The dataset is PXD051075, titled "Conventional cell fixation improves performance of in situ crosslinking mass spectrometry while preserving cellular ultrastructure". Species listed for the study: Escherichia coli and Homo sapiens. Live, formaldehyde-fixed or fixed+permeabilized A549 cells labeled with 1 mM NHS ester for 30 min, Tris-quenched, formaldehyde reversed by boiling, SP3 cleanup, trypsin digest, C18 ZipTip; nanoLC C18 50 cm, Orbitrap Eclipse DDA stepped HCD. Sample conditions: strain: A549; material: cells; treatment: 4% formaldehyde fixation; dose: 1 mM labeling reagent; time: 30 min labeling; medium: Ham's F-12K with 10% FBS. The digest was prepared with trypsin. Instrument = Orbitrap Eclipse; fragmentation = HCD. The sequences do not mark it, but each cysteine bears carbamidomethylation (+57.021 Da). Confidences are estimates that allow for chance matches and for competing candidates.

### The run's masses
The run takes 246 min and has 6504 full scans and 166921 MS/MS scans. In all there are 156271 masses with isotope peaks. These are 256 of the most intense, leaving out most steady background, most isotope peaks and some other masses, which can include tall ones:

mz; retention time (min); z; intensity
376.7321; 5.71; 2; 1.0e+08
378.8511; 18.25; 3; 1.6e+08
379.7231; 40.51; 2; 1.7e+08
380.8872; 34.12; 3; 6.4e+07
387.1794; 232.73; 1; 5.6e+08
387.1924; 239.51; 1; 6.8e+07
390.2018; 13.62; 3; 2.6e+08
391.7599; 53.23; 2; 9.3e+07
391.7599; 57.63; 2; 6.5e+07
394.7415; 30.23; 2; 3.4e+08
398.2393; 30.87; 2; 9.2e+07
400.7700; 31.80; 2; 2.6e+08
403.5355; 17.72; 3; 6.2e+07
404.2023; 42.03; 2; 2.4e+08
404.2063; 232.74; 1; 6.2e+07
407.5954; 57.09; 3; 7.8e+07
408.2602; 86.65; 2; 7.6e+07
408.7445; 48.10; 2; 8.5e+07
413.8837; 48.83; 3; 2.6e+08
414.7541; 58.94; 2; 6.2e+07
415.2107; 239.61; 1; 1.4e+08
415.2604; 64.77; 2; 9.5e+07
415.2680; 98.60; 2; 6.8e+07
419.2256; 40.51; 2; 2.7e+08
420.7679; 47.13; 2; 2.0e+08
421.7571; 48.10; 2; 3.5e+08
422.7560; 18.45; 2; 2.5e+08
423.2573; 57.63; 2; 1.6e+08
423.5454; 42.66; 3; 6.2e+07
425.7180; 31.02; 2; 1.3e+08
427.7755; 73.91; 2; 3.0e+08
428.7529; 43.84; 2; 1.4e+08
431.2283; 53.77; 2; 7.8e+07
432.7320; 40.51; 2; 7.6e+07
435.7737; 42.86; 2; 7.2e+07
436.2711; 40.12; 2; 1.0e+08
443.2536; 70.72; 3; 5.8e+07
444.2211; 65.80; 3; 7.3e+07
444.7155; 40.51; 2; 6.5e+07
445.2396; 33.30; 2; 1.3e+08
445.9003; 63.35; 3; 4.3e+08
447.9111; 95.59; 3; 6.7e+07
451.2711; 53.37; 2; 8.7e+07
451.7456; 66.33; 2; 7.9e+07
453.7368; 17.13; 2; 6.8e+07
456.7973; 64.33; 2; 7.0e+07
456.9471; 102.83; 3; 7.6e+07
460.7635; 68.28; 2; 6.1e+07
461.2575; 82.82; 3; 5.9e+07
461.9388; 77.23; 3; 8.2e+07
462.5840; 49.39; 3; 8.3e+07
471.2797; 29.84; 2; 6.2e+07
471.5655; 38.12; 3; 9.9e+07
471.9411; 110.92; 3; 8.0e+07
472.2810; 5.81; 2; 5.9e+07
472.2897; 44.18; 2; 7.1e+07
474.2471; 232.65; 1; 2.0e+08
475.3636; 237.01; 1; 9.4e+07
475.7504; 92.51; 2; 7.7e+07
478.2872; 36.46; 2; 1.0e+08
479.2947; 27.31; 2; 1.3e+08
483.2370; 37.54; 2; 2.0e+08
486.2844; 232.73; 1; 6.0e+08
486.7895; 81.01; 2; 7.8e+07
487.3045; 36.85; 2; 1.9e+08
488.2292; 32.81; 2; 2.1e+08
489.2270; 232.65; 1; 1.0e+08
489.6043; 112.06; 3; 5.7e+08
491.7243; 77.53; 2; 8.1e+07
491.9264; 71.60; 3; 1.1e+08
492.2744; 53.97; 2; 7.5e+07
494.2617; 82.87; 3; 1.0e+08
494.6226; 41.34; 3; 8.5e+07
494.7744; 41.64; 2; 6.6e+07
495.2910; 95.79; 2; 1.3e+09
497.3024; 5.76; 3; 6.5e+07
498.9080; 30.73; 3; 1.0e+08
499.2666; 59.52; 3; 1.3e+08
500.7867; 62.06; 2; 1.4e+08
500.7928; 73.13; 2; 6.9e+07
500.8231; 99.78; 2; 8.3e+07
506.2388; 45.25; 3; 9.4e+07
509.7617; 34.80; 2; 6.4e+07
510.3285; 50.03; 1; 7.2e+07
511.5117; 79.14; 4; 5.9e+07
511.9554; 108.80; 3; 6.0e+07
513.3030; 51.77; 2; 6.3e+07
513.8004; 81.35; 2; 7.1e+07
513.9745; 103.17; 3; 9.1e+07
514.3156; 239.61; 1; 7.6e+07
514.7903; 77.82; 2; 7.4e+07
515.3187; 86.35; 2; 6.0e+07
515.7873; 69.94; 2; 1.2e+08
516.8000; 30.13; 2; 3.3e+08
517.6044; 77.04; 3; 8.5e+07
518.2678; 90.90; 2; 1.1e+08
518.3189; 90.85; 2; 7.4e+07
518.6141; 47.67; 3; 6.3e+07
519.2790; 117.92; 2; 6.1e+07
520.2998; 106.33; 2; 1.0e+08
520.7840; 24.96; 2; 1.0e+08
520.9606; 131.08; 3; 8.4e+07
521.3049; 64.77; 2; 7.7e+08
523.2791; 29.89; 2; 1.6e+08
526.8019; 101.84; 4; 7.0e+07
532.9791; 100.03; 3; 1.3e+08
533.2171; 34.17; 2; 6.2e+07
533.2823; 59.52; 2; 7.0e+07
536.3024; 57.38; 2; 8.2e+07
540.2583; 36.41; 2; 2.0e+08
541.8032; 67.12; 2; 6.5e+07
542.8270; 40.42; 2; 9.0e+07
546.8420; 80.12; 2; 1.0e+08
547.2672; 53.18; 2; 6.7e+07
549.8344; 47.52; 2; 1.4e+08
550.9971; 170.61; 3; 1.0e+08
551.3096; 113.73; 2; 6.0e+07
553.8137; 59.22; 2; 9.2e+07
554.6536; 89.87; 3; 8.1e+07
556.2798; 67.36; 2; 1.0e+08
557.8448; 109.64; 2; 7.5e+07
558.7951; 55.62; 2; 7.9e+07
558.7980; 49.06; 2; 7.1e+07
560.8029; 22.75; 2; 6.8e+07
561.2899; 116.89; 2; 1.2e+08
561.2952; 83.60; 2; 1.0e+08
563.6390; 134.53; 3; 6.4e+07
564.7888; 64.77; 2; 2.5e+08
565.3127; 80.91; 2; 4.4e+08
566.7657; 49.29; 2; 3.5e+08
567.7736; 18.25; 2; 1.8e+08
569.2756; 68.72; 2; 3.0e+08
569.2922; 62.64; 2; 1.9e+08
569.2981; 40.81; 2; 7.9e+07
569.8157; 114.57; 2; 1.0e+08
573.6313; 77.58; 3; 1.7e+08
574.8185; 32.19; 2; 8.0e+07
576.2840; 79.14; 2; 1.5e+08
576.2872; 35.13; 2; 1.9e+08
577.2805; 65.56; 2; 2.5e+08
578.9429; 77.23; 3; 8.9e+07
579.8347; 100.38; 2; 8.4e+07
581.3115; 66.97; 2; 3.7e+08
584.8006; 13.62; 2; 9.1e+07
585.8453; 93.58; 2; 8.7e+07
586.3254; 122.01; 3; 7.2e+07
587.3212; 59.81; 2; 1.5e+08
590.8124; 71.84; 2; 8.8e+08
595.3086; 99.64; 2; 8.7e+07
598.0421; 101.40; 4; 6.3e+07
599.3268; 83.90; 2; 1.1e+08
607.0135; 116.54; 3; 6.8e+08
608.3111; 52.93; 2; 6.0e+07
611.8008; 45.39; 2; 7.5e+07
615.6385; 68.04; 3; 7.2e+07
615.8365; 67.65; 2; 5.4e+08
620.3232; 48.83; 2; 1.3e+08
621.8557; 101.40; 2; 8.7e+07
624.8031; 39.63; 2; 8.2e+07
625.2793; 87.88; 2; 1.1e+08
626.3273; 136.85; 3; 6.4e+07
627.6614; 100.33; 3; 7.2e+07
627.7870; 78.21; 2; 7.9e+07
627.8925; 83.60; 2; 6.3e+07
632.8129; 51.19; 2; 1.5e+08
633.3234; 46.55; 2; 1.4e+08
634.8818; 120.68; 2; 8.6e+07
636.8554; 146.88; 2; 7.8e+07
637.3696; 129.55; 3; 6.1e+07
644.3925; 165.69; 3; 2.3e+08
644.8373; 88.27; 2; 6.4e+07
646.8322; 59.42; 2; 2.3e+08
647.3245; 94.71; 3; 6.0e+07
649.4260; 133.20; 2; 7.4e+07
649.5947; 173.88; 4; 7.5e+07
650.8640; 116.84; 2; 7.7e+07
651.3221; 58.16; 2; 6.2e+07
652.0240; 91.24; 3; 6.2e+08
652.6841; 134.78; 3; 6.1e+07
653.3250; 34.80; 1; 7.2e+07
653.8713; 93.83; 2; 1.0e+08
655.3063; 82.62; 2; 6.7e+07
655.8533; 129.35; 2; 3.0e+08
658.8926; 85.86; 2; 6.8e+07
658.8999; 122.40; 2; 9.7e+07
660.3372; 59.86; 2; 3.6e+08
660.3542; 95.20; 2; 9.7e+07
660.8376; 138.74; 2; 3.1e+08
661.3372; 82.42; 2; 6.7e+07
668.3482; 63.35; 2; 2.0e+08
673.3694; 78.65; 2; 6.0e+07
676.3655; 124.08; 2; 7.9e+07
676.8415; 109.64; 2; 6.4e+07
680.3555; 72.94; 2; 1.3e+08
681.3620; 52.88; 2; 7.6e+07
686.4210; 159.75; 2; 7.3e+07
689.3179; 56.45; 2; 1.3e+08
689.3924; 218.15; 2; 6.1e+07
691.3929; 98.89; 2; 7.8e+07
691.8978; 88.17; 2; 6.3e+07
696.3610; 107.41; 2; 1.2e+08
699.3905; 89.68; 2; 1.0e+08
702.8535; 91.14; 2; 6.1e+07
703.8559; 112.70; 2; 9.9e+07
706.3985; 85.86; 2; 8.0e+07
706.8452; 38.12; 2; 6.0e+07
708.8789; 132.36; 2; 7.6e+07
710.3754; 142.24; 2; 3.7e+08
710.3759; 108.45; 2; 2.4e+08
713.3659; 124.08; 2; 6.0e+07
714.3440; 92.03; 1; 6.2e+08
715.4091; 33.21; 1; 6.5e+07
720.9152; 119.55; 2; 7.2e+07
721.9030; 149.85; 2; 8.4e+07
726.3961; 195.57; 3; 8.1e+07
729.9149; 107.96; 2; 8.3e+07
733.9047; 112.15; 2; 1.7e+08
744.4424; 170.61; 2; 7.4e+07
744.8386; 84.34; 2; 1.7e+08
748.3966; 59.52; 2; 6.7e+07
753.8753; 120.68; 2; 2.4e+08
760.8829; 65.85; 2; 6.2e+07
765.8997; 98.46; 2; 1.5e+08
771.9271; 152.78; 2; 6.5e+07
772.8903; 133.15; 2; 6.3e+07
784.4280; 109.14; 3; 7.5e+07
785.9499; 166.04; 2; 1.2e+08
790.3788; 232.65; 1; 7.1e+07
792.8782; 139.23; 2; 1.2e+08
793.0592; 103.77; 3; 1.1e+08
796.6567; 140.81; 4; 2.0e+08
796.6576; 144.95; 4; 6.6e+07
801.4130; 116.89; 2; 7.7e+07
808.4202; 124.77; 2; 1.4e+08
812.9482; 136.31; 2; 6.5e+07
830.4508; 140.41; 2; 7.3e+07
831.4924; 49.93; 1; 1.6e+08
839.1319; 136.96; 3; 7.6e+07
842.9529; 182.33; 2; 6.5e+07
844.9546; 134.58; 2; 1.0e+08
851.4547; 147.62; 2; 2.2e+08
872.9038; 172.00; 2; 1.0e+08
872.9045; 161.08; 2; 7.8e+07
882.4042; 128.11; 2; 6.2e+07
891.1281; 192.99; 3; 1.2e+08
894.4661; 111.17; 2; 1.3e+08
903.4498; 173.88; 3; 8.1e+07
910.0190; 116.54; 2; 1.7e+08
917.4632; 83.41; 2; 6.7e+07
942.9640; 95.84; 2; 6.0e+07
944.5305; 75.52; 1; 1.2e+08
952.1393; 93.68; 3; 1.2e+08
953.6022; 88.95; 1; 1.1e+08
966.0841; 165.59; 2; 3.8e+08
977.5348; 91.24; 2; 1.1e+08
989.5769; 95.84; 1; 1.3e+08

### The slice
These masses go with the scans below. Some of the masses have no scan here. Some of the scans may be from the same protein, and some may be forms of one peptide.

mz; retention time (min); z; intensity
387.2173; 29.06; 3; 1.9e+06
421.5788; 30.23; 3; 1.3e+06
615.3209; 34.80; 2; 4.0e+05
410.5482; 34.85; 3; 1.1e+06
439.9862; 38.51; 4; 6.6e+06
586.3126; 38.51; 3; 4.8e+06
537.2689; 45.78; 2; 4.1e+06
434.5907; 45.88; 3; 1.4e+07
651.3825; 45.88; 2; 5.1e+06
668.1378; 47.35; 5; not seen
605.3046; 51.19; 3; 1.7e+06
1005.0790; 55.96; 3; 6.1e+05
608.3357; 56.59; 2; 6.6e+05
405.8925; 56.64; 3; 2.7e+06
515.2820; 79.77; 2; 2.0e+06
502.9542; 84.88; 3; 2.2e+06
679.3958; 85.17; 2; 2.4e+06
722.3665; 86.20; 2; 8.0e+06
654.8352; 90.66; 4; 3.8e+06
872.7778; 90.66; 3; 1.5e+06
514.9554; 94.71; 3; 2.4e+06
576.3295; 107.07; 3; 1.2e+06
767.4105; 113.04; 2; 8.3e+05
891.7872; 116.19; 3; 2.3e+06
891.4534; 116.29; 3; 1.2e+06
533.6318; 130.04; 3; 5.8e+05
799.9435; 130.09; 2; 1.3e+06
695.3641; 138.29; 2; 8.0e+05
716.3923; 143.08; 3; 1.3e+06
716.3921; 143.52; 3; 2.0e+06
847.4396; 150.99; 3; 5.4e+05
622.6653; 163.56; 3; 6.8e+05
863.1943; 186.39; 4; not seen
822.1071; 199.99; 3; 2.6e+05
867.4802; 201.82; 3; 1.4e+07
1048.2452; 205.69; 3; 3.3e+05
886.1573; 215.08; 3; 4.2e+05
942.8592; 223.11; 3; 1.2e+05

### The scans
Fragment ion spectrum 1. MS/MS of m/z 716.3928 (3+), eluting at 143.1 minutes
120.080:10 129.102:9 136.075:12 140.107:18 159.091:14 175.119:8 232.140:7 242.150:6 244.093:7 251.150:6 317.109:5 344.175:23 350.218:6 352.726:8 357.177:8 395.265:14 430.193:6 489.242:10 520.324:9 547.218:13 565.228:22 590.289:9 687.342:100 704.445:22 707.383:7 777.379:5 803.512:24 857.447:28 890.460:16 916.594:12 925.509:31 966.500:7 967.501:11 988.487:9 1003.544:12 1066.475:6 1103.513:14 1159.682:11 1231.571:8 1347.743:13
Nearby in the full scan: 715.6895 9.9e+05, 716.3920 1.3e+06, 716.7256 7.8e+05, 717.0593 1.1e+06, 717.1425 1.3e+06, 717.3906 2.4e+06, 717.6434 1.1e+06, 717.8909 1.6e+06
Peptide: LHVAVK(prop)VLQDMGLPTGAEGR (confidence 90%)
Protein: Interleukin enhancer-binding factor 3 (ILF3, Q12906)
What each peak is:
- y1, 175.119
- y2, 232.140
- y5, 489.242
- y6, 590.289
- y7, 687.342
- y7++, 344.175
- y9, 857.447
- y10, 988.487
- y11, 1103.513
- y12, 1231.571
- b2, 251.150
- b3, 350.218
- b5, 520.324
- b6, 704.445
- b6++, 352.726
- b7, 803.512
- b8, 916.594
- b10, 1159.682
- b12, 1347.743
- internal LQ, 242.150
- internal QD, 244.093
- internal LQD, 357.177

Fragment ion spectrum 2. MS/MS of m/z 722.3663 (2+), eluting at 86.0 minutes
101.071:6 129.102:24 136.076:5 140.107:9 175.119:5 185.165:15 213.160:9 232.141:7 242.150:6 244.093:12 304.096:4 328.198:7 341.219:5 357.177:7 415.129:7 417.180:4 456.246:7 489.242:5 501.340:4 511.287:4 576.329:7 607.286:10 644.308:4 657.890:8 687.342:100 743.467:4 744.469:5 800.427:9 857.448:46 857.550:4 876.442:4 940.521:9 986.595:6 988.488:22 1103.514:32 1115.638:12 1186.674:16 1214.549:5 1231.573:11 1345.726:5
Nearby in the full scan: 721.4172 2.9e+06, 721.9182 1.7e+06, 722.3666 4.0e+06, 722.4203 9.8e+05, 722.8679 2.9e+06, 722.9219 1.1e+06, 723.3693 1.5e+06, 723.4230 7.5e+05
Relative to scan 1, the neutral mass is about 703.44 Da lighter. Recurring here: that scan's y1, y2, y5, y7, y9, y10, y11 and y12. Shifted by that mass: that scan's b8 to 213.160 (b2 here), b10 to 456.246 (b4 here), b12 to 644.308 (b6 here).
Peptide: VLQDMGLPTGAEGR (confidence 99%)
Protein: Interleukin enhancer-binding factor 3 (ILF3, Q12906)
What each peak is:
- y1, 175.119
- y2, 232.141
- y5, 489.242
- y7, 687.342
- y8, 800.427
- y9, 857.448
- y10, 988.488
- y11, 1103.514
- y12, 1231.573
- b2, 213.160
- b3, 341.219
- b4, 456.246
- b6, 644.308
- y12-NH3, 1214.549
- y12-H2O++, 607.286
- a2, 185.165
- internal LQ, 242.150
- internal QD, 244.093
- internal DMG, 304.096
- internal LQD, 357.177
- internal DMGL, 417.180
- immonium Q, 101.071

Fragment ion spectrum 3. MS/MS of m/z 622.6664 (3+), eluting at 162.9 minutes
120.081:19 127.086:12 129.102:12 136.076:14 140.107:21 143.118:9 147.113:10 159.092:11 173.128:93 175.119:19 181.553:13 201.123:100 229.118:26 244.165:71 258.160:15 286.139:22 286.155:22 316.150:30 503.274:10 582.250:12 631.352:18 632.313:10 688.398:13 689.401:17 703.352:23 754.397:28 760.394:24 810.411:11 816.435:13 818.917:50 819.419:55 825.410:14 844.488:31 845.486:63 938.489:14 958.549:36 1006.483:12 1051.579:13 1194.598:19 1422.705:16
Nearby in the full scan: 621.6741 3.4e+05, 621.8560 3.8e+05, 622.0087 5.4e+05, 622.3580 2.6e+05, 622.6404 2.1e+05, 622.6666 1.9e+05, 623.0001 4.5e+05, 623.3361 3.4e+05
Peptide: SLDLSGLELLSEHLDPK (confidence 99%)
Protein: Leucine-rich repeat and WD repeat-containing protein 1 (LRWD1, Q9UFC0)
What each peak is:
- y1, 147.113
- y2, 244.165
- y7, 825.410
- y8, 938.489
- y9, 1051.579
- b2, 201.123
- b3, 316.150
- b14++, 754.397
- y1-H2O, 129.102
- a2, 173.128

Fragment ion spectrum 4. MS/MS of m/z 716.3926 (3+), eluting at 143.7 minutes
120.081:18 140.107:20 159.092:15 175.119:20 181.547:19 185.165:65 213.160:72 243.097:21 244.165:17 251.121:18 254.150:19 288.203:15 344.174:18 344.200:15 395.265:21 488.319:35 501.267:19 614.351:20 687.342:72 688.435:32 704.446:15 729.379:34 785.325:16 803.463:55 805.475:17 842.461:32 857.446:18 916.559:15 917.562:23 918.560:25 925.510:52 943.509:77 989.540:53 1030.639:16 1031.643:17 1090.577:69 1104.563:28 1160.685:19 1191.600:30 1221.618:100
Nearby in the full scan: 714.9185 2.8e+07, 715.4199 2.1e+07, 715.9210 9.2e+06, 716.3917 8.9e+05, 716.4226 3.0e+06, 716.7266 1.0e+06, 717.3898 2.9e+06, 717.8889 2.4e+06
Peptide: LHVAVK(prop)VLQDMGLPTGAEGR (confidence 30%)
Protein: Interleukin enhancer-binding factor 3 (ILF3, Q12906), if the peptide is right
What each peak is:
- y1, 175.119
- y7, 687.342
- y7++, 344.174
- y9, 857.446
- b6, 704.446

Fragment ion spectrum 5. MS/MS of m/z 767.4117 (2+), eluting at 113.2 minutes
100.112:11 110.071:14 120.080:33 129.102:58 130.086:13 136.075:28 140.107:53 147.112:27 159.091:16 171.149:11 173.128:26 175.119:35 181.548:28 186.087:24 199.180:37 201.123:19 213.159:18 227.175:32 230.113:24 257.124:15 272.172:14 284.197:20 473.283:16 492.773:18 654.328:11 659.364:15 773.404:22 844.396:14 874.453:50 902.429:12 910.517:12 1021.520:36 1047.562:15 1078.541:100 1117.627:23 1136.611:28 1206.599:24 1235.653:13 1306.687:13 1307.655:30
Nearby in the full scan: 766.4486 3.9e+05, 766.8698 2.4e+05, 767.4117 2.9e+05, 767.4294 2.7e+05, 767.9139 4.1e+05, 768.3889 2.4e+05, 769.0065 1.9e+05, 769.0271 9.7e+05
Peptide: LLTQGFTNWNK(prop)R (confidence 90%)
Protein: SWI/SNF-related matrix-associated actin-dependent regulator of chromatin subfamily A member 5 (SMARCA5, O60264)
What each peak is:
- y1, 175.119
- y3, 473.283
- y4, 659.364
- y5, 773.404
- y6, 874.453
- y7, 1021.520
- y8, 1078.541
- y9, 1206.599
- y10, 1307.655
- y10++, 654.328
- b2, 227.175
- a2, 199.180
- internal QG, 186.087
- internal TQ, 230.113
- immonium F, 120.080
- immonium W, 159.091

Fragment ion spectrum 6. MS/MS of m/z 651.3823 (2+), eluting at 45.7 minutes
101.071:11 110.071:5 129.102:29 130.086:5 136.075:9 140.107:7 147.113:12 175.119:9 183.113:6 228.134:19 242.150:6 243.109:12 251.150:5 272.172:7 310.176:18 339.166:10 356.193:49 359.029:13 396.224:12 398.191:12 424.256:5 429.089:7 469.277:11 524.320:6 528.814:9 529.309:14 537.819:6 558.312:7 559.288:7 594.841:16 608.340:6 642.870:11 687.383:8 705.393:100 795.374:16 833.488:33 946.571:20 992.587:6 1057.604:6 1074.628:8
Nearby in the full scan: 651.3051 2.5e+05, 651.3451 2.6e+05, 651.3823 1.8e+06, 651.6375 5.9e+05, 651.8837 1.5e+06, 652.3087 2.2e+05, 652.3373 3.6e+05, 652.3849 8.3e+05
Peptide: LNQLKPGLQYK (confidence 99%)
Protein: Interleukin enhancer-binding factor 3 (ILF3, Q12906)
What each peak is:
- y1, 147.113
- y2, 310.176
- y5, 608.340
- y6, 705.393
- y7, 833.488
- y8, 946.571
- y9, 1074.628
- y9++, 537.819
- y10++, 594.841
- b2, 228.134
- b3, 356.193
- b4, 469.277
- b9, 992.587
- y1-H2O, 129.102
- y1-NH3, 130.086
- y9-NH3, 1057.604
- y9-NH3++, 529.309
- b3-NH3, 339.166
- b8-NH3++, 424.256
- precursor-NH3++, 642.870
- internal QL, 242.150
- internal NQ, 243.109
- internal PGLQ, 396.224
- internal PGLQY, 559.288
- immonium Q, 101.071
- immonium Y, 136.075

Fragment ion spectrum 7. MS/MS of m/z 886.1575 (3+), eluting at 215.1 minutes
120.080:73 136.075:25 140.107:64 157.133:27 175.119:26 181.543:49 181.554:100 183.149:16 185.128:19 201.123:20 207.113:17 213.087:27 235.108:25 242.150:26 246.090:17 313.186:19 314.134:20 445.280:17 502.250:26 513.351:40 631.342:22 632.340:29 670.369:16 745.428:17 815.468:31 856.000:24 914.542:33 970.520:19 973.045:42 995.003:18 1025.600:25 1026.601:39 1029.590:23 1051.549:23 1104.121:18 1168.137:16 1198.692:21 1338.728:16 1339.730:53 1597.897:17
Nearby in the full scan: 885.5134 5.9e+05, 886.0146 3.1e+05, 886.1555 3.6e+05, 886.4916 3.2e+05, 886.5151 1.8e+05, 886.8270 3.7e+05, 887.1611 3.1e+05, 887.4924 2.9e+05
Peptide: AYAALAALEK(prop)LFPDTPLALDANK(prop)K (confidence 25%) / AYAALAALEK(prop)LFPDTPLALDANKK(prop) (confidence 15%)
Protein: Interleukin enhancer-binding factor 3 (ILF3, Q12906), if the peptide is right
What each peak is, assuming the first:
- y3, 445.280
- y5, 631.342
- y7, 815.468
- y9, 1025.600
- y12, 1338.728
- b2, 235.108
- b7, 632.340
- b8, 745.428
- a2, 207.113
- internal PDT, 314.134
- immonium F, 120.080
- immonium Y, 136.075

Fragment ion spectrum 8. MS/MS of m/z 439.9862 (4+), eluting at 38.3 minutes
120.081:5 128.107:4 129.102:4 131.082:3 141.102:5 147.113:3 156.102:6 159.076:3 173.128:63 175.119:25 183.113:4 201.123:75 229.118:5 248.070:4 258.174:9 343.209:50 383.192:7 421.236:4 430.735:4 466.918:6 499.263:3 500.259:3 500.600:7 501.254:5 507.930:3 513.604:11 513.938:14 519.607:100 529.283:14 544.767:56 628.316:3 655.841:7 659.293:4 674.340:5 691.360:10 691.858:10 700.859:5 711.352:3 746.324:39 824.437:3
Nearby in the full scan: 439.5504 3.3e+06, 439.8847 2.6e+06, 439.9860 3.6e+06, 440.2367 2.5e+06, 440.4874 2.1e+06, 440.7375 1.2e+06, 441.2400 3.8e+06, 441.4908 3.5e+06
Peptide: SIGTANRPMGAGEALRR (confidence 90%)
Protein: Interleukin enhancer-binding factor 3 (ILF3, Q12906)
What each peak is:
- y1, 175.119
- y4++, 258.174
- y10++, 529.283
- y13+++, 466.918
- y14+++, 500.600
- y15+++, 519.607
- b2, 201.123
- y12-NH3++, 655.841
- y13-NH3++, 691.360
- b2-H2O, 183.113
- a2, 173.128
- internal GT-CO, 131.082
- internal GT, 159.076
- y13-NH3++ isotope, 691.858

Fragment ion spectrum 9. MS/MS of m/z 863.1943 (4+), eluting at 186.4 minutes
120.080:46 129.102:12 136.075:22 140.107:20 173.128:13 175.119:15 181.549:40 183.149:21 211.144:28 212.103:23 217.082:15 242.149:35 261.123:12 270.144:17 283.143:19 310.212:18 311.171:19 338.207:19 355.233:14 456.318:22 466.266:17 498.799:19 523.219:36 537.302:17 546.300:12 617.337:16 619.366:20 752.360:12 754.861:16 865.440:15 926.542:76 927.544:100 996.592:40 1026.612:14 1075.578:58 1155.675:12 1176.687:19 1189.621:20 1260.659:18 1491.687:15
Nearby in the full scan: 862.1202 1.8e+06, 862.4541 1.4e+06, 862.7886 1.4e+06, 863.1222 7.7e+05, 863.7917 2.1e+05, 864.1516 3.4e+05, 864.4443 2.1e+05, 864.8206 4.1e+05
Peptide: QGPPHIN(deam)HDDPSLVPNVPYFDLPAGLMAPLVK (confidence 45%)
Protein: Calcium homeostasis endoplasmic reticulum protein (CHERP, Q8IWX8), if the peptide is right
What each peak is:
- y4, 456.318
- y10, 996.592
- y10++, 498.799
- b3, 283.143
- b14++, 754.861
- y1-H2O, 129.102
- b14-NH3, 1491.687
- internal AGL, 242.149
- internal LVP, 310.212
- internal VPN, 311.171
- internal PYFD, 523.219
- immonium F, 120.080
- immonium Y, 136.075

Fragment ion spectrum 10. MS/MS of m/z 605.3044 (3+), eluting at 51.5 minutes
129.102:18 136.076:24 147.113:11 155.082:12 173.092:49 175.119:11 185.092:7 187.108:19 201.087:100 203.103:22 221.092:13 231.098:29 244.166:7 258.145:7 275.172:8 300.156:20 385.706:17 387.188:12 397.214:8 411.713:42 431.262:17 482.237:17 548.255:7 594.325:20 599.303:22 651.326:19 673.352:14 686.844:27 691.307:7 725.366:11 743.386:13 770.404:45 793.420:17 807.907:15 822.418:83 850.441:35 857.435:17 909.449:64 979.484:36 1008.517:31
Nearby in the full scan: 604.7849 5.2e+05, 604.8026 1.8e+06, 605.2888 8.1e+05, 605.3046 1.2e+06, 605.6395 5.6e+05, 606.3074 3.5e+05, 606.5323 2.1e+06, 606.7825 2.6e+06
Peptide: QAELAAQK(prop)AREEEER (confidence 30%)
Protein: Arginine and glutamate-rich protein 1 (ARGLU1, Q9NWB6), if the peptide is right
What each peak is:
- y1, 175.119
- y10++, 651.326
- y11++, 686.844
- y12++, 743.386
- y13++, 807.907
- precursor-H2O+++, 599.303

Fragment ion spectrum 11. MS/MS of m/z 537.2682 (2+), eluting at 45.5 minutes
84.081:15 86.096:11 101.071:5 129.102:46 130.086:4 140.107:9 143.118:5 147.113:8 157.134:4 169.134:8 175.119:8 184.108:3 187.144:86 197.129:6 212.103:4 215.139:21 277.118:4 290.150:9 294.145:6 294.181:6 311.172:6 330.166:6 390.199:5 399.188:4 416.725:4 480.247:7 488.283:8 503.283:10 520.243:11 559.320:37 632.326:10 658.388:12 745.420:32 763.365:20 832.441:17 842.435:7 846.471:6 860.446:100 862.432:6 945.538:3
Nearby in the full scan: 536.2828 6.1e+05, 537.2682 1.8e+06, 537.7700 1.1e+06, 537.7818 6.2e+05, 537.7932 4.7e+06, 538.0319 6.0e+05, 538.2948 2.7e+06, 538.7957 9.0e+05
Peptide: NPVMELNEK (confidence 99%)
Protein: Interleukin enhancer-binding factor 3 (ILF3, Q12906) (or a close relative)
What each peak is:
- y1, 147.113
- y3, 390.199
- y4, 503.283
- y5, 632.326
- y6, 763.365
- y7, 862.432
- y8++, 480.247
- b2, 212.103
- b3, 311.172
- y1-H2O, 129.102
- y1-NH3, 130.086
- b3-NH3, 294.145
- a2, 184.108
- immonium K-NH3, 84.081
- immonium L/I, 86.096

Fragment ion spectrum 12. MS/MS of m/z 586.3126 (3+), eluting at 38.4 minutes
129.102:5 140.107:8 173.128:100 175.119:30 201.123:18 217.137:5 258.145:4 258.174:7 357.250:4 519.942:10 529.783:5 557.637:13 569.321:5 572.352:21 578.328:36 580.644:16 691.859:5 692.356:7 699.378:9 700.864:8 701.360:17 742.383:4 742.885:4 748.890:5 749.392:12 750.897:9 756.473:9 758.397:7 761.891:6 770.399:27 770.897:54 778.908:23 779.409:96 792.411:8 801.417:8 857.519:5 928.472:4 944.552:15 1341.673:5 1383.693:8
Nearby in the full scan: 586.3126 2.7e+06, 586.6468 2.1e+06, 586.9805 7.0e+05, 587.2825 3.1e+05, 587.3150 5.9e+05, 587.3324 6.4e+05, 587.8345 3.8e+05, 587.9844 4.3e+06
The same neutral mass as scan 8, in a different charge state and at about the same time. Recurring here: scan 8's b2, y1 and y4++.
Peptide: SIGTANRPMGAGEALRR (confidence 90%)
Protein: Interleukin enhancer-binding factor 3 (ILF3, Q12906)
What each peak is:
- y1, 175.119
- y4++, 258.174
- y15++, 778.908
- b2, 201.123
- b3, 258.145
- b9, 928.472
- y15-NH3++, 770.399
- b8-H2O, 779.409
- a2, 173.128

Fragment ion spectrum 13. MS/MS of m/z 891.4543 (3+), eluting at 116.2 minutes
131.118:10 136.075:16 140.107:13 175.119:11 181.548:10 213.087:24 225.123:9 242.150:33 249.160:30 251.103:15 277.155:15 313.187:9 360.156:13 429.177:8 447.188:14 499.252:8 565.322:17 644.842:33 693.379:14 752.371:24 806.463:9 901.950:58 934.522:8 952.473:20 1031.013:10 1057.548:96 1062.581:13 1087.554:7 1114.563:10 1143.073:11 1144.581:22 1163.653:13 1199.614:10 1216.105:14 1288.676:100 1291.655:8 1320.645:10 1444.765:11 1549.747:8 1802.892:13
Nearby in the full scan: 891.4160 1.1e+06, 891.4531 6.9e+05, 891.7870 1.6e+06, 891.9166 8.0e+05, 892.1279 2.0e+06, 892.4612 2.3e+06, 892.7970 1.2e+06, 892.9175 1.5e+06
Peptide: IQAGEIGEMK(prop)DGVPEGAQLQGPVHR (confidence 80%)
Protein: Y-box-binding protein 3 (YBX3, P16989), if the peptide is right
What each peak is:
- y1, 175.119
- y5, 565.322
- y6, 693.379
- y7, 806.463
- y8, 934.522
- y10, 1062.581
- y12, 1288.676
- y12++, 644.842
- y14, 1444.765
- y19++, 1031.013
- y20++, 1087.554
- y23++, 1216.105
- b2, 242.150
- b3, 313.187
- b5, 499.252
- y21-H2O++, 1143.073
- b2-NH3, 225.123

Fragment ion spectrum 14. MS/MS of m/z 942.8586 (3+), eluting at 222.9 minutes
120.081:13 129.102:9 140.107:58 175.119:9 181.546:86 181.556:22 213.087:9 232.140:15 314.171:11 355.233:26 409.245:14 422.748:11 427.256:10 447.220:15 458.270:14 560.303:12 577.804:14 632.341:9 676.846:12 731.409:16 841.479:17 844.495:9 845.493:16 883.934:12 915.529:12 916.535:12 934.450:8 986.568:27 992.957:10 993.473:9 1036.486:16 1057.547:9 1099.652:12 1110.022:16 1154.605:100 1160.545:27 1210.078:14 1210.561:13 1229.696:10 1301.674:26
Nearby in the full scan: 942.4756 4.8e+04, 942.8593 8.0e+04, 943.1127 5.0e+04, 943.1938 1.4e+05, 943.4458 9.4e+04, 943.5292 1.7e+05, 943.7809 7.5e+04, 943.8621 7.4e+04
Peptide: VAK(prop)AYAALAALEK(prop)LFPDTPLALDANK (confidence 35%)
Protein: Interleukin enhancer-binding factor 3 (ILF3, Q12906), if the peptide is right
What each peak is:
- y4, 447.220
- y5, 560.303
- y8, 841.479
- y10, 1057.547
- y11, 1154.605
- y11++, 577.804
- y12, 1301.674
- b3, 355.233
- b7, 731.409
- b8, 844.495
- b8++, 422.748
- b9, 915.529
- b9++, 458.270
- b10, 986.568
- b11, 1099.652
- y1-H2O, 129.102
- b4-NH3, 409.245
- internal PD, 213.087
- internal EK(prop), 314.171
- internal LEK(prop), 427.256
- immonium F, 120.081
- b9 isotope, 916.535

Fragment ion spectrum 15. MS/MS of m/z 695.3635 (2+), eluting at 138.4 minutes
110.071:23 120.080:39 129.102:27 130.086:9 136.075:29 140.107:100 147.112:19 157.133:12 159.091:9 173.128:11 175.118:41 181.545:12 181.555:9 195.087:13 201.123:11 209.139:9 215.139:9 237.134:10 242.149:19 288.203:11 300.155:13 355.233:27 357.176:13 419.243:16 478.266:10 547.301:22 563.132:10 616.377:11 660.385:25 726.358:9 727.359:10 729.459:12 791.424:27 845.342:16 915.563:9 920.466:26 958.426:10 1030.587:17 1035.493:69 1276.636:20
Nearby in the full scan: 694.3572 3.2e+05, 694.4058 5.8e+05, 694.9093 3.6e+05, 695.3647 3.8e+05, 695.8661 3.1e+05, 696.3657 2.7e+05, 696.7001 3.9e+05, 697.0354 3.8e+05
Peptide: IGK(prop)DEMLQMIR (confidence 90%)
Protein: SWI/SNF-related matrix-associated actin-dependent regulator of chromatin subfamily A member 5 (SMARCA5, O60264)
What each peak is:
- y1, 175.118
- y2, 288.203
- y3, 419.243
- y4, 547.301
- y5, 660.385
- y6, 791.424
- y7, 920.466
- y8, 1035.493
- y10, 1276.636
- b3, 355.233
- b5++, 300.155
- internal GK(prop)D, 357.176

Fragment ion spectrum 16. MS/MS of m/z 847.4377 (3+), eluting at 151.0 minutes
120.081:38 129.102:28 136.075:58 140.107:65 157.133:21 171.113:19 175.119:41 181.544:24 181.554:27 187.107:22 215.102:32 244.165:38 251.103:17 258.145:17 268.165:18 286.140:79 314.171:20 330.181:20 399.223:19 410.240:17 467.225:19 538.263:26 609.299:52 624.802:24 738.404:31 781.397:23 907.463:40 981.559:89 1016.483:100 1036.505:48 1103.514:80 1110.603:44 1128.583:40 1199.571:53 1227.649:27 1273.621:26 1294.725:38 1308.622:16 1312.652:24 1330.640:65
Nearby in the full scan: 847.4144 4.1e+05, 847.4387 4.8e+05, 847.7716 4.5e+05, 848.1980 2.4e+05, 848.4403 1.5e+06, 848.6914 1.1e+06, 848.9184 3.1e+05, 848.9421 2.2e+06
Peptide: FSLVPHNYGLVLYENK(prop)AAYER isolated at M+1 (confidence 40%)
Protein: Protein Niban 2 (NIBAN2, Q96TA1), if the peptide is right
What each peak is:
- y1, 175.119
- y3, 467.225
- y4, 538.263
- y5, 609.299
- y7, 907.463
- y8, 1036.505
- y9, 1199.571
- y10, 1312.652
- b10, 1128.583
- b11, 1227.649
- b3-H2O, 330.181
- immonium F, 120.081
- immonium Y, 136.075

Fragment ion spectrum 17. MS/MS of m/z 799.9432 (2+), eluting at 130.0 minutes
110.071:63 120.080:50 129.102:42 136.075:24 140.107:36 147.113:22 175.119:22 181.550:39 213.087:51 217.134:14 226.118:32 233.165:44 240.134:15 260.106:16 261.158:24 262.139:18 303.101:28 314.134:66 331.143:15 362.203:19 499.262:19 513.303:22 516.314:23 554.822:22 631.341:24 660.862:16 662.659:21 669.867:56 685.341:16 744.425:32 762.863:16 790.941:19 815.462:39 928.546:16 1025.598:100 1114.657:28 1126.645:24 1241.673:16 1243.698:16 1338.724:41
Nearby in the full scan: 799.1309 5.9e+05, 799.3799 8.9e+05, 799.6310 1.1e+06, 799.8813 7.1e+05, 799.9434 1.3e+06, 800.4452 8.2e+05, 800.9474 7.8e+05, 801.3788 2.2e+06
Peptide: LFPDTPLALDANK(prop)K (confidence 85%)
Protein: Interleukin enhancer-binding factor 3 (ILF3, Q12906)
What each peak is:
- y1, 147.113
- y4, 516.314
- y5, 631.341
- y6, 744.425
- y7, 815.462
- y8, 928.546
- y9, 1025.598
- y9++, 513.303
- y10, 1126.645
- y11, 1241.673
- y12, 1338.724
- y12++, 669.867
- b2, 261.158
- y1-H2O, 129.102
- y10-H2O++, 554.822
- y12-H2O++, 660.862
- a2, 233.165
- precursor-H2O++, 790.941
- internal PD, 213.087
- internal PDT, 314.134
- immonium F, 120.080

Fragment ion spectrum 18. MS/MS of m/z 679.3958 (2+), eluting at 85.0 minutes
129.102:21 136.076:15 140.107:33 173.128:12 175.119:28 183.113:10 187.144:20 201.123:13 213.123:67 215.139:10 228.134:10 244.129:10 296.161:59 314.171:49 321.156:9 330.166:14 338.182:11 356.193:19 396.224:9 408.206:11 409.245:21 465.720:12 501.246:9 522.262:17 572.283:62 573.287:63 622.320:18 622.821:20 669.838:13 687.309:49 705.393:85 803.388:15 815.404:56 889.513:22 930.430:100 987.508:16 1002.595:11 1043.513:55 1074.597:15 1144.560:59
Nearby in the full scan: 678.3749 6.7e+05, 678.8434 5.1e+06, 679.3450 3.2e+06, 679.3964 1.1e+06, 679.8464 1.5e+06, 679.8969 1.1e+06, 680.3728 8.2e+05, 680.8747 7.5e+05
Peptide: LNQLK(prop)PGLQYK (confidence 40%)
Protein: Interleukin enhancer-binding factor 3 (ILF3, Q12906), if the peptide is right
What each peak is:
- y6, 705.393
- y7, 889.513
- y8, 1002.595
- b2, 228.134
- b3, 356.193
- y1-H2O, 129.102
- y5-NH3++, 296.161
- b3-H2O, 338.182
- internal PGLQ, 396.224
- immonium Y, 136.076

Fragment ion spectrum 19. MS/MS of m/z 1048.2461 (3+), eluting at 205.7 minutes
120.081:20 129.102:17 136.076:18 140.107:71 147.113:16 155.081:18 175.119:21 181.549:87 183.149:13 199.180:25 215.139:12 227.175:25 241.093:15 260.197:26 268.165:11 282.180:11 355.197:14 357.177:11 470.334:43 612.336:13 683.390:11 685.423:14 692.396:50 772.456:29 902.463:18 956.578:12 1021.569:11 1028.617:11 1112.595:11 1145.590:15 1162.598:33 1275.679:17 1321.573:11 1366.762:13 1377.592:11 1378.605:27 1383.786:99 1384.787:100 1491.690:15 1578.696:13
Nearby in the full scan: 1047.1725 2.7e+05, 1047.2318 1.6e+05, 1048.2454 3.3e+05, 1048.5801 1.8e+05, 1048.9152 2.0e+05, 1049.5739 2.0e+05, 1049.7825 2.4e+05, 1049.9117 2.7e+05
Peptide: ILTSVDQYLELIGNSLPGTTAK(prop)SGSAPILK (confidence 40%)
Protein: Protein Niban 2 (NIBAN2, Q96TA1), if the peptide is right
What each peak is:
- y1, 147.113
- y2, 260.197
- y4, 470.334
- y7, 685.423
- y8, 772.456
- y9, 956.578
- y14, 1383.786
- y14++, 692.396
- b2, 227.175
- b10, 1162.598
- b11, 1275.679
- y1-H2O, 129.102
- y14-NH3, 1366.762
- y14-H2O++, 683.390
- b8-H2O, 902.463
- a2, 199.180
- internal PG, 155.081
- internal LT, 215.139
- internal LPG, 268.165
- internal API, 282.180
- internal SLPG, 355.197
- internal PGTT, 357.177
- internal PGTTAK(prop), 612.336
- immonium Y, 136.076
- y14 isotope, 1384.787

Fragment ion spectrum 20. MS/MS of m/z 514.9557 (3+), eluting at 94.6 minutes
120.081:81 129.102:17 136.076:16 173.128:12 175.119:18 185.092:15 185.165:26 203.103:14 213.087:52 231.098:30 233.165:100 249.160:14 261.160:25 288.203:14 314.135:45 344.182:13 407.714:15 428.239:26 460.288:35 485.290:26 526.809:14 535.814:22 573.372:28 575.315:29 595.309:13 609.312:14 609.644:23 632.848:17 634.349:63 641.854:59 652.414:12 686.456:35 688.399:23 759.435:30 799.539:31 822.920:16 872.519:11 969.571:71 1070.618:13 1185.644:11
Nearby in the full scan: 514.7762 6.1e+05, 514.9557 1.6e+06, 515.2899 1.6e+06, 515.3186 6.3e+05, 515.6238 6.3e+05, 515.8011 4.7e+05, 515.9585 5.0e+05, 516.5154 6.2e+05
Against scan 17, the neutral mass is about 56.03 Da lighter. Recurring here: scan 17's b2. Moved by the same mass: that scan's y4 to 460.288, y5 to 575.315, y6 to 688.399, y7 to 759.435, y8 to 872.519.
Peptide: LFPDTPLALDANKK (confidence 99%)
Protein: Interleukin enhancer-binding factor 3 (ILF3, Q12906)
What each peak is:
- y4, 460.288
- y5, 575.315
- y6, 688.399
- y7, 759.435
- y8, 872.519
- y9, 969.571
- y9++, 485.290
- y10, 1070.618
- y10++, 535.814
- y11, 1185.644
- y12++, 641.854
- y12+++, 428.239
- b2, 261.160
- y1-H2O, 129.102
- y10-H2O++, 526.809
- y12-H2O++, 632.848
- a2, 233.165
- internal PD-CO, 185.092
- internal PD, 213.087
- internal PDT, 314.135
- internal PDTPLA, 595.309
- immonium F, 120.081
Likely interfering peptide: TEIIILATR, charge 2, m/z 515.32; its peaks: y1 175.119, b2 231.098, b3 344.182, y5 573.372, y6 686.456, y7 799.539

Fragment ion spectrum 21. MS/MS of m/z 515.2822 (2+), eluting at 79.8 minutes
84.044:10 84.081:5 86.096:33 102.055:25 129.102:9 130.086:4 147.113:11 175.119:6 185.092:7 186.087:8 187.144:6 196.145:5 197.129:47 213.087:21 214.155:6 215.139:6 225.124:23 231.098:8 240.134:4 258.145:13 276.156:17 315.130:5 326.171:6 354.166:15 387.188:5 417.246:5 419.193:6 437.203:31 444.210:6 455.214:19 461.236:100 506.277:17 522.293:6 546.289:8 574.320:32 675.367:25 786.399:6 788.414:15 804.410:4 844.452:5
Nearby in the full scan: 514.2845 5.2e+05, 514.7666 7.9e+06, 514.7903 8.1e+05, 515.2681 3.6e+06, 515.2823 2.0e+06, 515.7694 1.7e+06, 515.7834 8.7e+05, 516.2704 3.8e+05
Peptide: QLLEELER (confidence 85%)
Protein: Arginine and glutamate-rich protein 1 (ARGLU1, Q9NWB6)
What each peak is:
- y1, 175.119
- y3, 417.246
- y4, 546.289
- y6, 788.414
- b2-NH3, 225.124
- a2, 214.155
- precursor-H2O++, 506.277
- immonium E-H2O, 84.044
- immonium L/I, 86.096
- immonium E, 102.055

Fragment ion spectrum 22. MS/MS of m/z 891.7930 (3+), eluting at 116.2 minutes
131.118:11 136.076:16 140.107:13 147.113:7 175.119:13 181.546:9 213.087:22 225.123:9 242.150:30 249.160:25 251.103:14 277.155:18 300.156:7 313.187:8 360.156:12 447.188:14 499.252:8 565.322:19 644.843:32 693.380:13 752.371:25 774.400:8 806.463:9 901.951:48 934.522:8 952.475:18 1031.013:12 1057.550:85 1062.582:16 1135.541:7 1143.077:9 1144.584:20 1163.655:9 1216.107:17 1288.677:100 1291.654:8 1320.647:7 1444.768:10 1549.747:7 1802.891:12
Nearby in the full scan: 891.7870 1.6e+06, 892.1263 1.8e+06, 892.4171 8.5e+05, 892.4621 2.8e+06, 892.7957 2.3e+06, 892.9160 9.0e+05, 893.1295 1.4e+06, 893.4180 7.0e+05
Peptide: IQAGEIGEMK(prop)DGVPEGAQLQGPVHR isolated at M+1 (confidence 90%)
Protein: Y-box-binding protein 3 (YBX3, P16989)
What each peak is:
- y1, 175.119
- y5, 565.322
- y6, 693.380
- y7, 806.463
- y8, 934.522
- y10, 1062.582
- y12, 1288.677
- y12++, 644.843
- y14, 1444.768
- y19++, 1031.013
- y23++, 1216.107
- b2, 242.150
- b3, 313.187
- b5, 499.252
- y21-H2O++, 1143.077
- b2-NH3, 225.123
- internal K(prop)D, 300.156

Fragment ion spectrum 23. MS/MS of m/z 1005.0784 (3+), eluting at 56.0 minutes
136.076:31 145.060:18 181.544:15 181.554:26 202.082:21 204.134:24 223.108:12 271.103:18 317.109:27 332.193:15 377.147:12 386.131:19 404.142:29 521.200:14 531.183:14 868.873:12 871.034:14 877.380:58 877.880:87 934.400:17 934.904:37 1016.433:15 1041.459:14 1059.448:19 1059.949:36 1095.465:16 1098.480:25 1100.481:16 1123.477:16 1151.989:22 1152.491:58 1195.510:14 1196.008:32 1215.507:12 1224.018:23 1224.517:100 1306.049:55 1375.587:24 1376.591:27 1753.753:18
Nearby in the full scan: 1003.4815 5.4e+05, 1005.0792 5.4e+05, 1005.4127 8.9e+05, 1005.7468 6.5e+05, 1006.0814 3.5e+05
Peptide: SGGN(deam)SYGSGGASYNPGSHGGYGGGSGGGSSYQGK (confidence 90%)
Protein: Interleukin enhancer-binding factor 3 (ILF3, Q12906)
What each peak is:
- y2, 204.134
- y3, 332.193
- y12, 1041.459
- y13, 1098.480
- y16, 1375.587
- y20, 1753.753
- y20++, 877.380
- y21++, 934.400
- y23++, 1059.448
- y25++, 1123.477
- y26++, 1151.989
- y27++, 1195.510
- y28++, 1224.018
- b2, 145.060
- b3, 202.082
- b4, 317.109
- b5, 404.142
- y20-NH3++, 868.873
- y28-NH3++, 1215.507
- b5-H2O, 386.131
- immonium Y, 136.076
- y20++ isotope, 877.880
- y21++ isotope, 934.904
- y23++ isotope, 1059.949
- y26++ isotope, 1152.491
- y27++ isotope, 1196.008
- y16 isotope, 1376.591

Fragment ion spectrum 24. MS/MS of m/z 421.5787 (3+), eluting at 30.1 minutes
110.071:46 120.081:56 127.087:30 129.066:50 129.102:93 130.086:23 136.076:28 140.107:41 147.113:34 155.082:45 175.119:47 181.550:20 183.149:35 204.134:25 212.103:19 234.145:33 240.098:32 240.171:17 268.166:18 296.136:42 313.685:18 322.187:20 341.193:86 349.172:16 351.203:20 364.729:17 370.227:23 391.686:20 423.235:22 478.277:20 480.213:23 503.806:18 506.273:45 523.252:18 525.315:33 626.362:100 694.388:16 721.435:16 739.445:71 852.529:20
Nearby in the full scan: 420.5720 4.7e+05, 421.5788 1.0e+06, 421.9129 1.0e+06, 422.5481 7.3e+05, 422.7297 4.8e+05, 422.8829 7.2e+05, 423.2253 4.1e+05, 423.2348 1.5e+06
Peptide: QQGPILTK(prop)HGK (confidence 90%)
Protein: a variant or close relative of Interleukin enhancer-binding factor 3 (ILF3, Q12906)
What each peak is:
- y1, 147.113
- y2, 204.134
- y3, 341.193
- y4, 525.315
- y5, 626.362
- y5++, 313.685
- y6, 739.445
- y6++, 370.227
- y7, 852.529
- y9++, 503.806
- y1-H2O, 129.102
- y1-NH3, 130.086
- y6-H2O, 721.435
- b2-NH3, 240.098
- b3-H2O, 296.136
- b5-H2O, 506.273
- internal GP-CO, 127.087
- internal GP, 155.082
- internal GPI, 268.166
- internal K(prop)H, 322.187
- internal TK(prop)H, 423.235
- immonium H, 110.071

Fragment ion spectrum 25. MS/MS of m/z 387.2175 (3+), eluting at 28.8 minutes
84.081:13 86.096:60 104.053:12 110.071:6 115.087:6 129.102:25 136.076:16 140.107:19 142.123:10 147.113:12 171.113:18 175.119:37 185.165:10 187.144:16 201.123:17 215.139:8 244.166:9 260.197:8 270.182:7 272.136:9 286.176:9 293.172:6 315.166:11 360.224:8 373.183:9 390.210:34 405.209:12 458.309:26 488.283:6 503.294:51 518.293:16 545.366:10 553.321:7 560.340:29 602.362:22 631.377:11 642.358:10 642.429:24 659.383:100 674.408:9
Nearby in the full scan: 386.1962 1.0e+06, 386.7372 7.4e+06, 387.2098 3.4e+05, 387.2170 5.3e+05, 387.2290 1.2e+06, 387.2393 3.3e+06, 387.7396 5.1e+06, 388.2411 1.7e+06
Peptide: YKAPFHQLR (confidence 90%)
Protein: SWI/SNF-related matrix-associated actin-dependent regulator of chromatin subfamily A member 5 (SMARCA5, O60264) (or a close relative)
What each peak is:
- y1, 175.119
- y4, 553.321
- immonium K-NH3, 84.081
- immonium L/I, 86.096
- immonium H, 110.071
- immonium Y, 136.076

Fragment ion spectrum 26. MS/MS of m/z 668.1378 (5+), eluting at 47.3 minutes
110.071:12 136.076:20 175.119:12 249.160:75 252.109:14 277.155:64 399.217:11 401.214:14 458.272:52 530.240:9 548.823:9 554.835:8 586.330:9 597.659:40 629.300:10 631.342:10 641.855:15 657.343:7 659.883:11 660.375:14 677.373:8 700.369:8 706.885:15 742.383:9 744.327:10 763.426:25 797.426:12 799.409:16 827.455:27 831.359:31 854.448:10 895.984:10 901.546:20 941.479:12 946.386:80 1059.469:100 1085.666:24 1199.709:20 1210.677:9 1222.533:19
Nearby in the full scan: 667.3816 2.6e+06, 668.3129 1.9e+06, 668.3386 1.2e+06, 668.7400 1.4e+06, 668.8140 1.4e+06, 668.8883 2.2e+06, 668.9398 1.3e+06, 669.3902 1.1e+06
Peptide: PPRPRPAPAVGEAEDK(prop)ENQQATSGPNQPSVR (confidence 40%)
Protein: Y-box-binding protein 3 (YBX3, P16989), if the peptide is right
What each peak is:
- y1, 175.119
- y4, 458.272
- y5, 586.330
- y6, 700.369
- y7, 797.426
- y7++, 399.217
- y8, 854.448
- y9, 941.479
- b11++, 548.823
- b22+++, 799.409

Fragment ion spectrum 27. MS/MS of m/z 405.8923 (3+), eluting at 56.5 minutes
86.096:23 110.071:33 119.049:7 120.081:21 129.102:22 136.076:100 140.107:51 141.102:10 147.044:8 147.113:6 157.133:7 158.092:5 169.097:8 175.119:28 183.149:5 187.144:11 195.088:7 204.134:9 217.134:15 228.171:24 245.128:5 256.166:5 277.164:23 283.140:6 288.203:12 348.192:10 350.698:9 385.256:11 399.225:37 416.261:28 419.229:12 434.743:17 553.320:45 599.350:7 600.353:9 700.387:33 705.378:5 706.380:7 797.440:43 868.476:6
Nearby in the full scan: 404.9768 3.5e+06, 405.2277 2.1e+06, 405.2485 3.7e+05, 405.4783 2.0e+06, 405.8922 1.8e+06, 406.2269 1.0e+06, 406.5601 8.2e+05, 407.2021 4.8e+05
Peptide: YK(prop)APFHQLR (confidence 90%)
Protein: SWI/SNF-related matrix-associated actin-dependent regulator of chromatin subfamily A member 5 (SMARCA5, O60264) (or a close relative)
What each peak is:
- y1, 175.119
- y2, 288.203
- y3, 416.261
- y4, 553.320
- y4++, 277.164
- y5, 700.387
- y5++, 350.698
- y6, 797.440
- y6++, 399.225
- y7, 868.476
- y7++, 434.743
- b2, 348.192
- b3, 419.229
- y1-NH3, 158.092
- internal AP-CO, 141.102
- internal AP, 169.097
- internal PF-CO, 217.134
- internal K(prop)A-CO, 228.171
- internal PF, 245.128
- internal K(prop)A, 256.166
- immonium L/I, 86.096
- immonium H, 110.071
- immonium F, 120.081
- immonium Y, 136.076

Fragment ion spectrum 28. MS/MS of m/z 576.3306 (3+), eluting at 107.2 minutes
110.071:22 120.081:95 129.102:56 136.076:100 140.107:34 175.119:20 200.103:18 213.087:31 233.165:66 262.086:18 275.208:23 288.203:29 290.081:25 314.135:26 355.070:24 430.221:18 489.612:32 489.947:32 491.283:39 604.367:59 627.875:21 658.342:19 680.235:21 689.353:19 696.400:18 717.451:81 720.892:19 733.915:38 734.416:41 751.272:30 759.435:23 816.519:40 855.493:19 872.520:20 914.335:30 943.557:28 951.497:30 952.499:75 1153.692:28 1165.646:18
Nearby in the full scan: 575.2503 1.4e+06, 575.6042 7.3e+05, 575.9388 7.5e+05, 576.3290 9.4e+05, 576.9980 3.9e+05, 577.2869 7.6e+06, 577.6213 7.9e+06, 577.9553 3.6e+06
Against scan 17, the neutral mass is about 128.10 Da heavier. Moved by the same mass: that scan's y1 to 275.208 (y2 here), y5 to 759.435 (y6 here), y6 to 872.520 (y7 here), y7 to 943.557 (y8 here), y9 to 1153.692 (y10 here).
Peptide: LFPDTPLALDANK(prop)KK (confidence 85%) / LFPDTPLALDANKK(prop)K (confidence 5%)
Protein: Interleukin enhancer-binding factor 3 (ILF3, Q12906)
What each peak is, assuming the first:
- y2, 275.208
- y6, 759.435
- y7, 872.520
- y8, 943.557
- y10, 1153.692
- y11++, 627.875
- y13++, 733.915
- y13+++, 489.612
- y1-H2O, 129.102
- y7-NH3, 855.493
- a2, 233.165
- internal PDT, 314.135
- immonium F, 120.081
- y13+++ isotope, 489.947
- y13++ isotope, 734.416

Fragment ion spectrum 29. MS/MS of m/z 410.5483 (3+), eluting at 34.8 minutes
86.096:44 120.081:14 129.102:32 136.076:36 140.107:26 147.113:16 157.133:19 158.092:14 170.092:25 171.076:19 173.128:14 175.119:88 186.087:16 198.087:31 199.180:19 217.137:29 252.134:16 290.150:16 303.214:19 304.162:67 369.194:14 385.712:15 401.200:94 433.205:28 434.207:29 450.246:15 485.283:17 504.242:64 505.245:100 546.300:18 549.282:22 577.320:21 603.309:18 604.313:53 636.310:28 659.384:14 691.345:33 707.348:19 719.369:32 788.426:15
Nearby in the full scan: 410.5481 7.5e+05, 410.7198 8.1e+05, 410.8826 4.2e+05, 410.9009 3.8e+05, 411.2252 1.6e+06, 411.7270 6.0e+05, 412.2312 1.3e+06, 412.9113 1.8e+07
Compared with scan 11, the neutral mass is about 156.10 Da heavier. Moved by the same mass: scan 11's y1 to 303.214 (y2 here), y3 to 546.300 (y4 here), y4 to 659.384 (y5 here), y5 to 788.426 (y6 here).
Peptide: NPVMELNEKR (confidence 99%)
Protein: Interleukin enhancer-binding factor 3 (ILF3, Q12906) (or a close relative)
What each peak is:
- y1, 175.119
- y2, 303.214
- y4, 546.300
- y5, 659.384
- y6, 788.426
- y1-NH3, 158.092
- y6-H2O++, 385.712
- immonium L/I, 86.096

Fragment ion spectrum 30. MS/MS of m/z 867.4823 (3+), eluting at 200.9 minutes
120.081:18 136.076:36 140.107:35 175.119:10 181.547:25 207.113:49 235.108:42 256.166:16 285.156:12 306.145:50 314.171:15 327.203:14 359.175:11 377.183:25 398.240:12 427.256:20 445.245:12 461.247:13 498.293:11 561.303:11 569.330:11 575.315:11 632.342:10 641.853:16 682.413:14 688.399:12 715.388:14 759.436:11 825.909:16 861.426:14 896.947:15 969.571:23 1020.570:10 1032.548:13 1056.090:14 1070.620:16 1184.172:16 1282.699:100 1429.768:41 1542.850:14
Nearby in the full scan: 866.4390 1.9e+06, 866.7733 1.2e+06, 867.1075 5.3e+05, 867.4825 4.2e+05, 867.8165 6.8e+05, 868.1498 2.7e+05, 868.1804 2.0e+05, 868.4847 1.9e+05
Compared with scan 20, the neutral mass is about 1057.58 Da heavier. Shared peaks include scan 20's y5, y6, y7, y9, y10 and y12++.
Peptide: AYAALAALEK(prop)LFPDTPLALDANKK (confidence 90%)
Protein: Interleukin enhancer-binding factor 3 (ILF3, Q12906)
What each peak is:
- y5, 575.315
- y6, 688.399
- y7, 759.436
- y9, 969.571
- y10, 1070.620
- y12, 1282.699
- y12++, 641.853
- y13, 1429.768
- y13++, 715.388
- y14, 1542.850
- y18++, 1020.570
- y19++, 1056.090
- b2, 235.108
- b3, 306.145
- b4, 377.183
- b6, 561.303
- b7, 632.342
- b4-H2O, 359.175
- a2, 207.113
- internal AAL, 256.166
- internal EK(prop), 314.171
- internal AALA, 327.203
- internal LEK(prop), 427.256
- internal ALEK(prop), 498.293
- immonium F, 120.081
- immonium Y, 136.076

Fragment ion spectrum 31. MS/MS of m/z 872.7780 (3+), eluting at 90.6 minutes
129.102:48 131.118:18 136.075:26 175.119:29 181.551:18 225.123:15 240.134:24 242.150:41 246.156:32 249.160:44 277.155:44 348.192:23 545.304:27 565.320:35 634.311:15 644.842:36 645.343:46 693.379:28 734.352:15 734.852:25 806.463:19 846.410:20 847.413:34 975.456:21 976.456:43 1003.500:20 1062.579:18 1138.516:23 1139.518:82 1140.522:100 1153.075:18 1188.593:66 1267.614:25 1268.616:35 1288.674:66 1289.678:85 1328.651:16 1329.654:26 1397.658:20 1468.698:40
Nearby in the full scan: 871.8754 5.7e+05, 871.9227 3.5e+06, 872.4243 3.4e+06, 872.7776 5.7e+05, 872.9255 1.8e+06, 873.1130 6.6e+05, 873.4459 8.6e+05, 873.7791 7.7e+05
Peptide: IQAGEIGEMKDGVPEGAQLQGPVHR (confidence 90%)
Protein: Y-box-binding protein 3 (YBX3, P16989)
What each peak is:
- y1, 175.119
- y5, 565.320
- y6, 693.379
- y7, 806.463
- y10, 1062.579
- y12, 1288.674
- y12++, 644.842
- b2, 242.150
- b13, 1328.651
- b23++, 1153.075
- b2-NH3, 225.123
- y12++ isotope, 645.343
- y12 isotope, 1289.678
Likely interfering peptide: YLAEKYEWDVAEAR, charge 2, m/z 871.92; its peaks: y2 246.156, b2 277.155, b3 348.192, y5 545.304, y7 846.410, y8 975.456, y9 1138.516

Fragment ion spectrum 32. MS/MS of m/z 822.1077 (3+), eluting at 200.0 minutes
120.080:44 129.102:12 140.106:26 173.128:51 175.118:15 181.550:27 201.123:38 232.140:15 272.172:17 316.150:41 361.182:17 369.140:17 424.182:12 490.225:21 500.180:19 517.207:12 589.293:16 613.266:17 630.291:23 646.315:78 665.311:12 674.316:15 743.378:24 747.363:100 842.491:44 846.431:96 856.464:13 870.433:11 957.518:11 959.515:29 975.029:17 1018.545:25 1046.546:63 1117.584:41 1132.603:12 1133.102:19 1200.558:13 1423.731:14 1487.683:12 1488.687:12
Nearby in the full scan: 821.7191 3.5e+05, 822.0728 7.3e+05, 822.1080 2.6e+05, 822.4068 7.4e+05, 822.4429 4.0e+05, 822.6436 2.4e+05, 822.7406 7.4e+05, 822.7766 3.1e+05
Peptide: SLDLSGLELLSEHLDPK(prop)LLCR (confidence 35%)
Protein: Leucine-rich repeat and WD repeat-containing protein 1 (LRWD1, Q9UFC0), if the peptide is right
What each peak is:
- y1, 175.118
- y6, 842.491
- y7, 957.518
- y11, 1423.731
- y16++, 975.029
- y17++, 1018.545
- y19++, 1132.603
- b2, 201.123
- b3, 316.150
- a2, 173.128
- y19++ isotope, 1133.102

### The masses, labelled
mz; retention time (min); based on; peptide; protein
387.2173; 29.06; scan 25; YKAPFHQLR; SMARCA5 (or a close relative)
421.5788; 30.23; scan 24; QQGPILTK(prop)HGK; a variant or close relative of ILF3
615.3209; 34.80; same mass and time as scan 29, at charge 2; NPVMELNEKR; ILF3 (or a close relative)
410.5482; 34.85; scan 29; NPVMELNEKR; ILF3 (or a close relative)
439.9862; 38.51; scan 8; SIGTANRPMGAGEALRR; ILF3
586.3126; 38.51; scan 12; SIGTANRPMGAGEALRR; ILF3
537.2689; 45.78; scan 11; NPVMELNEK; ILF3 (or a close relative)
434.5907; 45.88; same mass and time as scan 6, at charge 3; LNQLKPGLQYK; ILF3
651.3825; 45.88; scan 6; LNQLKPGLQYK; ILF3
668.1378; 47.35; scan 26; PPRPRPAPAVGEAEDK(prop)ENQQATSGPNQPSVR (only a guess); YBX3, if the peptide is right
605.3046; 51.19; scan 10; QAELAAQK(prop)AREEEER (only a guess); ARGLU1, if the peptide is right
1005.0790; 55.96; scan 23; SGGN(deam)SYGSGGASYNPGSHGGYGGGSGGGSSYQGK; ILF3
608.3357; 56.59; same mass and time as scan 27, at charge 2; YK(prop)APFHQLR; SMARCA5 (or a close relative)
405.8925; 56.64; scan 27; YK(prop)APFHQLR; SMARCA5 (or a close relative)
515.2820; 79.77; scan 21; QLLEELER; ARGLU1
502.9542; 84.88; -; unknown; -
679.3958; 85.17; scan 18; LNQLK(prop)PGLQYK (only a guess); ILF3, if the peptide is right
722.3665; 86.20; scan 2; VLQDMGLPTGAEGR; ILF3
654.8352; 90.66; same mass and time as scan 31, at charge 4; IQAGEIGEMKDGVPEGAQLQGPVHR; YBX3
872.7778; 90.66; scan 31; IQAGEIGEMKDGVPEGAQLQGPVHR; YBX3
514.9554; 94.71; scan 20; LFPDTPLALDANKK; ILF3
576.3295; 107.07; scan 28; LFPDTPLALDANK(prop)KK (site uncertain); ILF3
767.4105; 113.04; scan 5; LLTQGFTNWNK(prop)R; SMARCA5
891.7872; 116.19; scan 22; IQAGEIGEMK(prop)DGVPEGAQLQGPVHR isolated at M+1; YBX3
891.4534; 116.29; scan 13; IQAGEIGEMK(prop)DGVPEGAQLQGPVHR (uncertain); YBX3, if the peptide is right
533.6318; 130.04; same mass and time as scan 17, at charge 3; LFPDTPLALDANK(prop)K; ILF3
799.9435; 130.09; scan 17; LFPDTPLALDANK(prop)K; ILF3
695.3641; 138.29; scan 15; IGK(prop)DEMLQMIR; SMARCA5
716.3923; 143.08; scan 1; LHVAVK(prop)VLQDMGLPTGAEGR; ILF3
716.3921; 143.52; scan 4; LHVAVK(prop)VLQDMGLPTGAEGR (only a guess); ILF3, if the peptide is right
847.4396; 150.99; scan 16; FSLVPHNYGLVLYENK(prop)AAYER isolated at M+1 (only a guess); NIBAN2, if the peptide is right
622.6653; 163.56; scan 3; SLDLSGLELLSEHLDPK; LRWD1
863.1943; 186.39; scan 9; QGPPHIN(deam)HDDPSLVPNVPYFDLPAGLMAPLVK (only a guess); CHERP, if the peptide is right
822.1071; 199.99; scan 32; SLDLSGLELLSEHLDPK(prop)LLCR (only a guess); LRWD1, if the peptide is right
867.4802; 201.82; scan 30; AYAALAALEK(prop)LFPDTPLALDANKK; ILF3
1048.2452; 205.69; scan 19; ILTSVDQYLELIGNSLPGTTAK(prop)SGSAPILK (only a guess); NIBAN2, if the peptide is right
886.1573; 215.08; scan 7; AYAALAALEK(prop)LFPDTPLALDANK(prop)K (only a guess); ILF3, if the peptide is right
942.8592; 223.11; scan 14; VAK(prop)AYAALAALEK(prop)LFPDTPLALDANK (only a guess); ILF3, if the peptide is right

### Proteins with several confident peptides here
- Scans 1, 2, 6, 8, 11, 12, 17, 20, 23, 24, 28, 29 and 30: 11 peptides of Interleukin enhancer-binding factor 3 (ILF3, Q12906) or of its close relatives. Scans 4, 7, 14 and 18 may belong here too.
- Scans 5, 15, 25 and 27: 3 peptides of SWI/SNF-related matrix-associated actin-dependent regulator of chromatin subfamily A member 5 (SMARCA5, O60264). These scans cover residues 645-655, 837-848 and 928-936 of its 1052 residues. 1 of the peptides could also come from a close relative.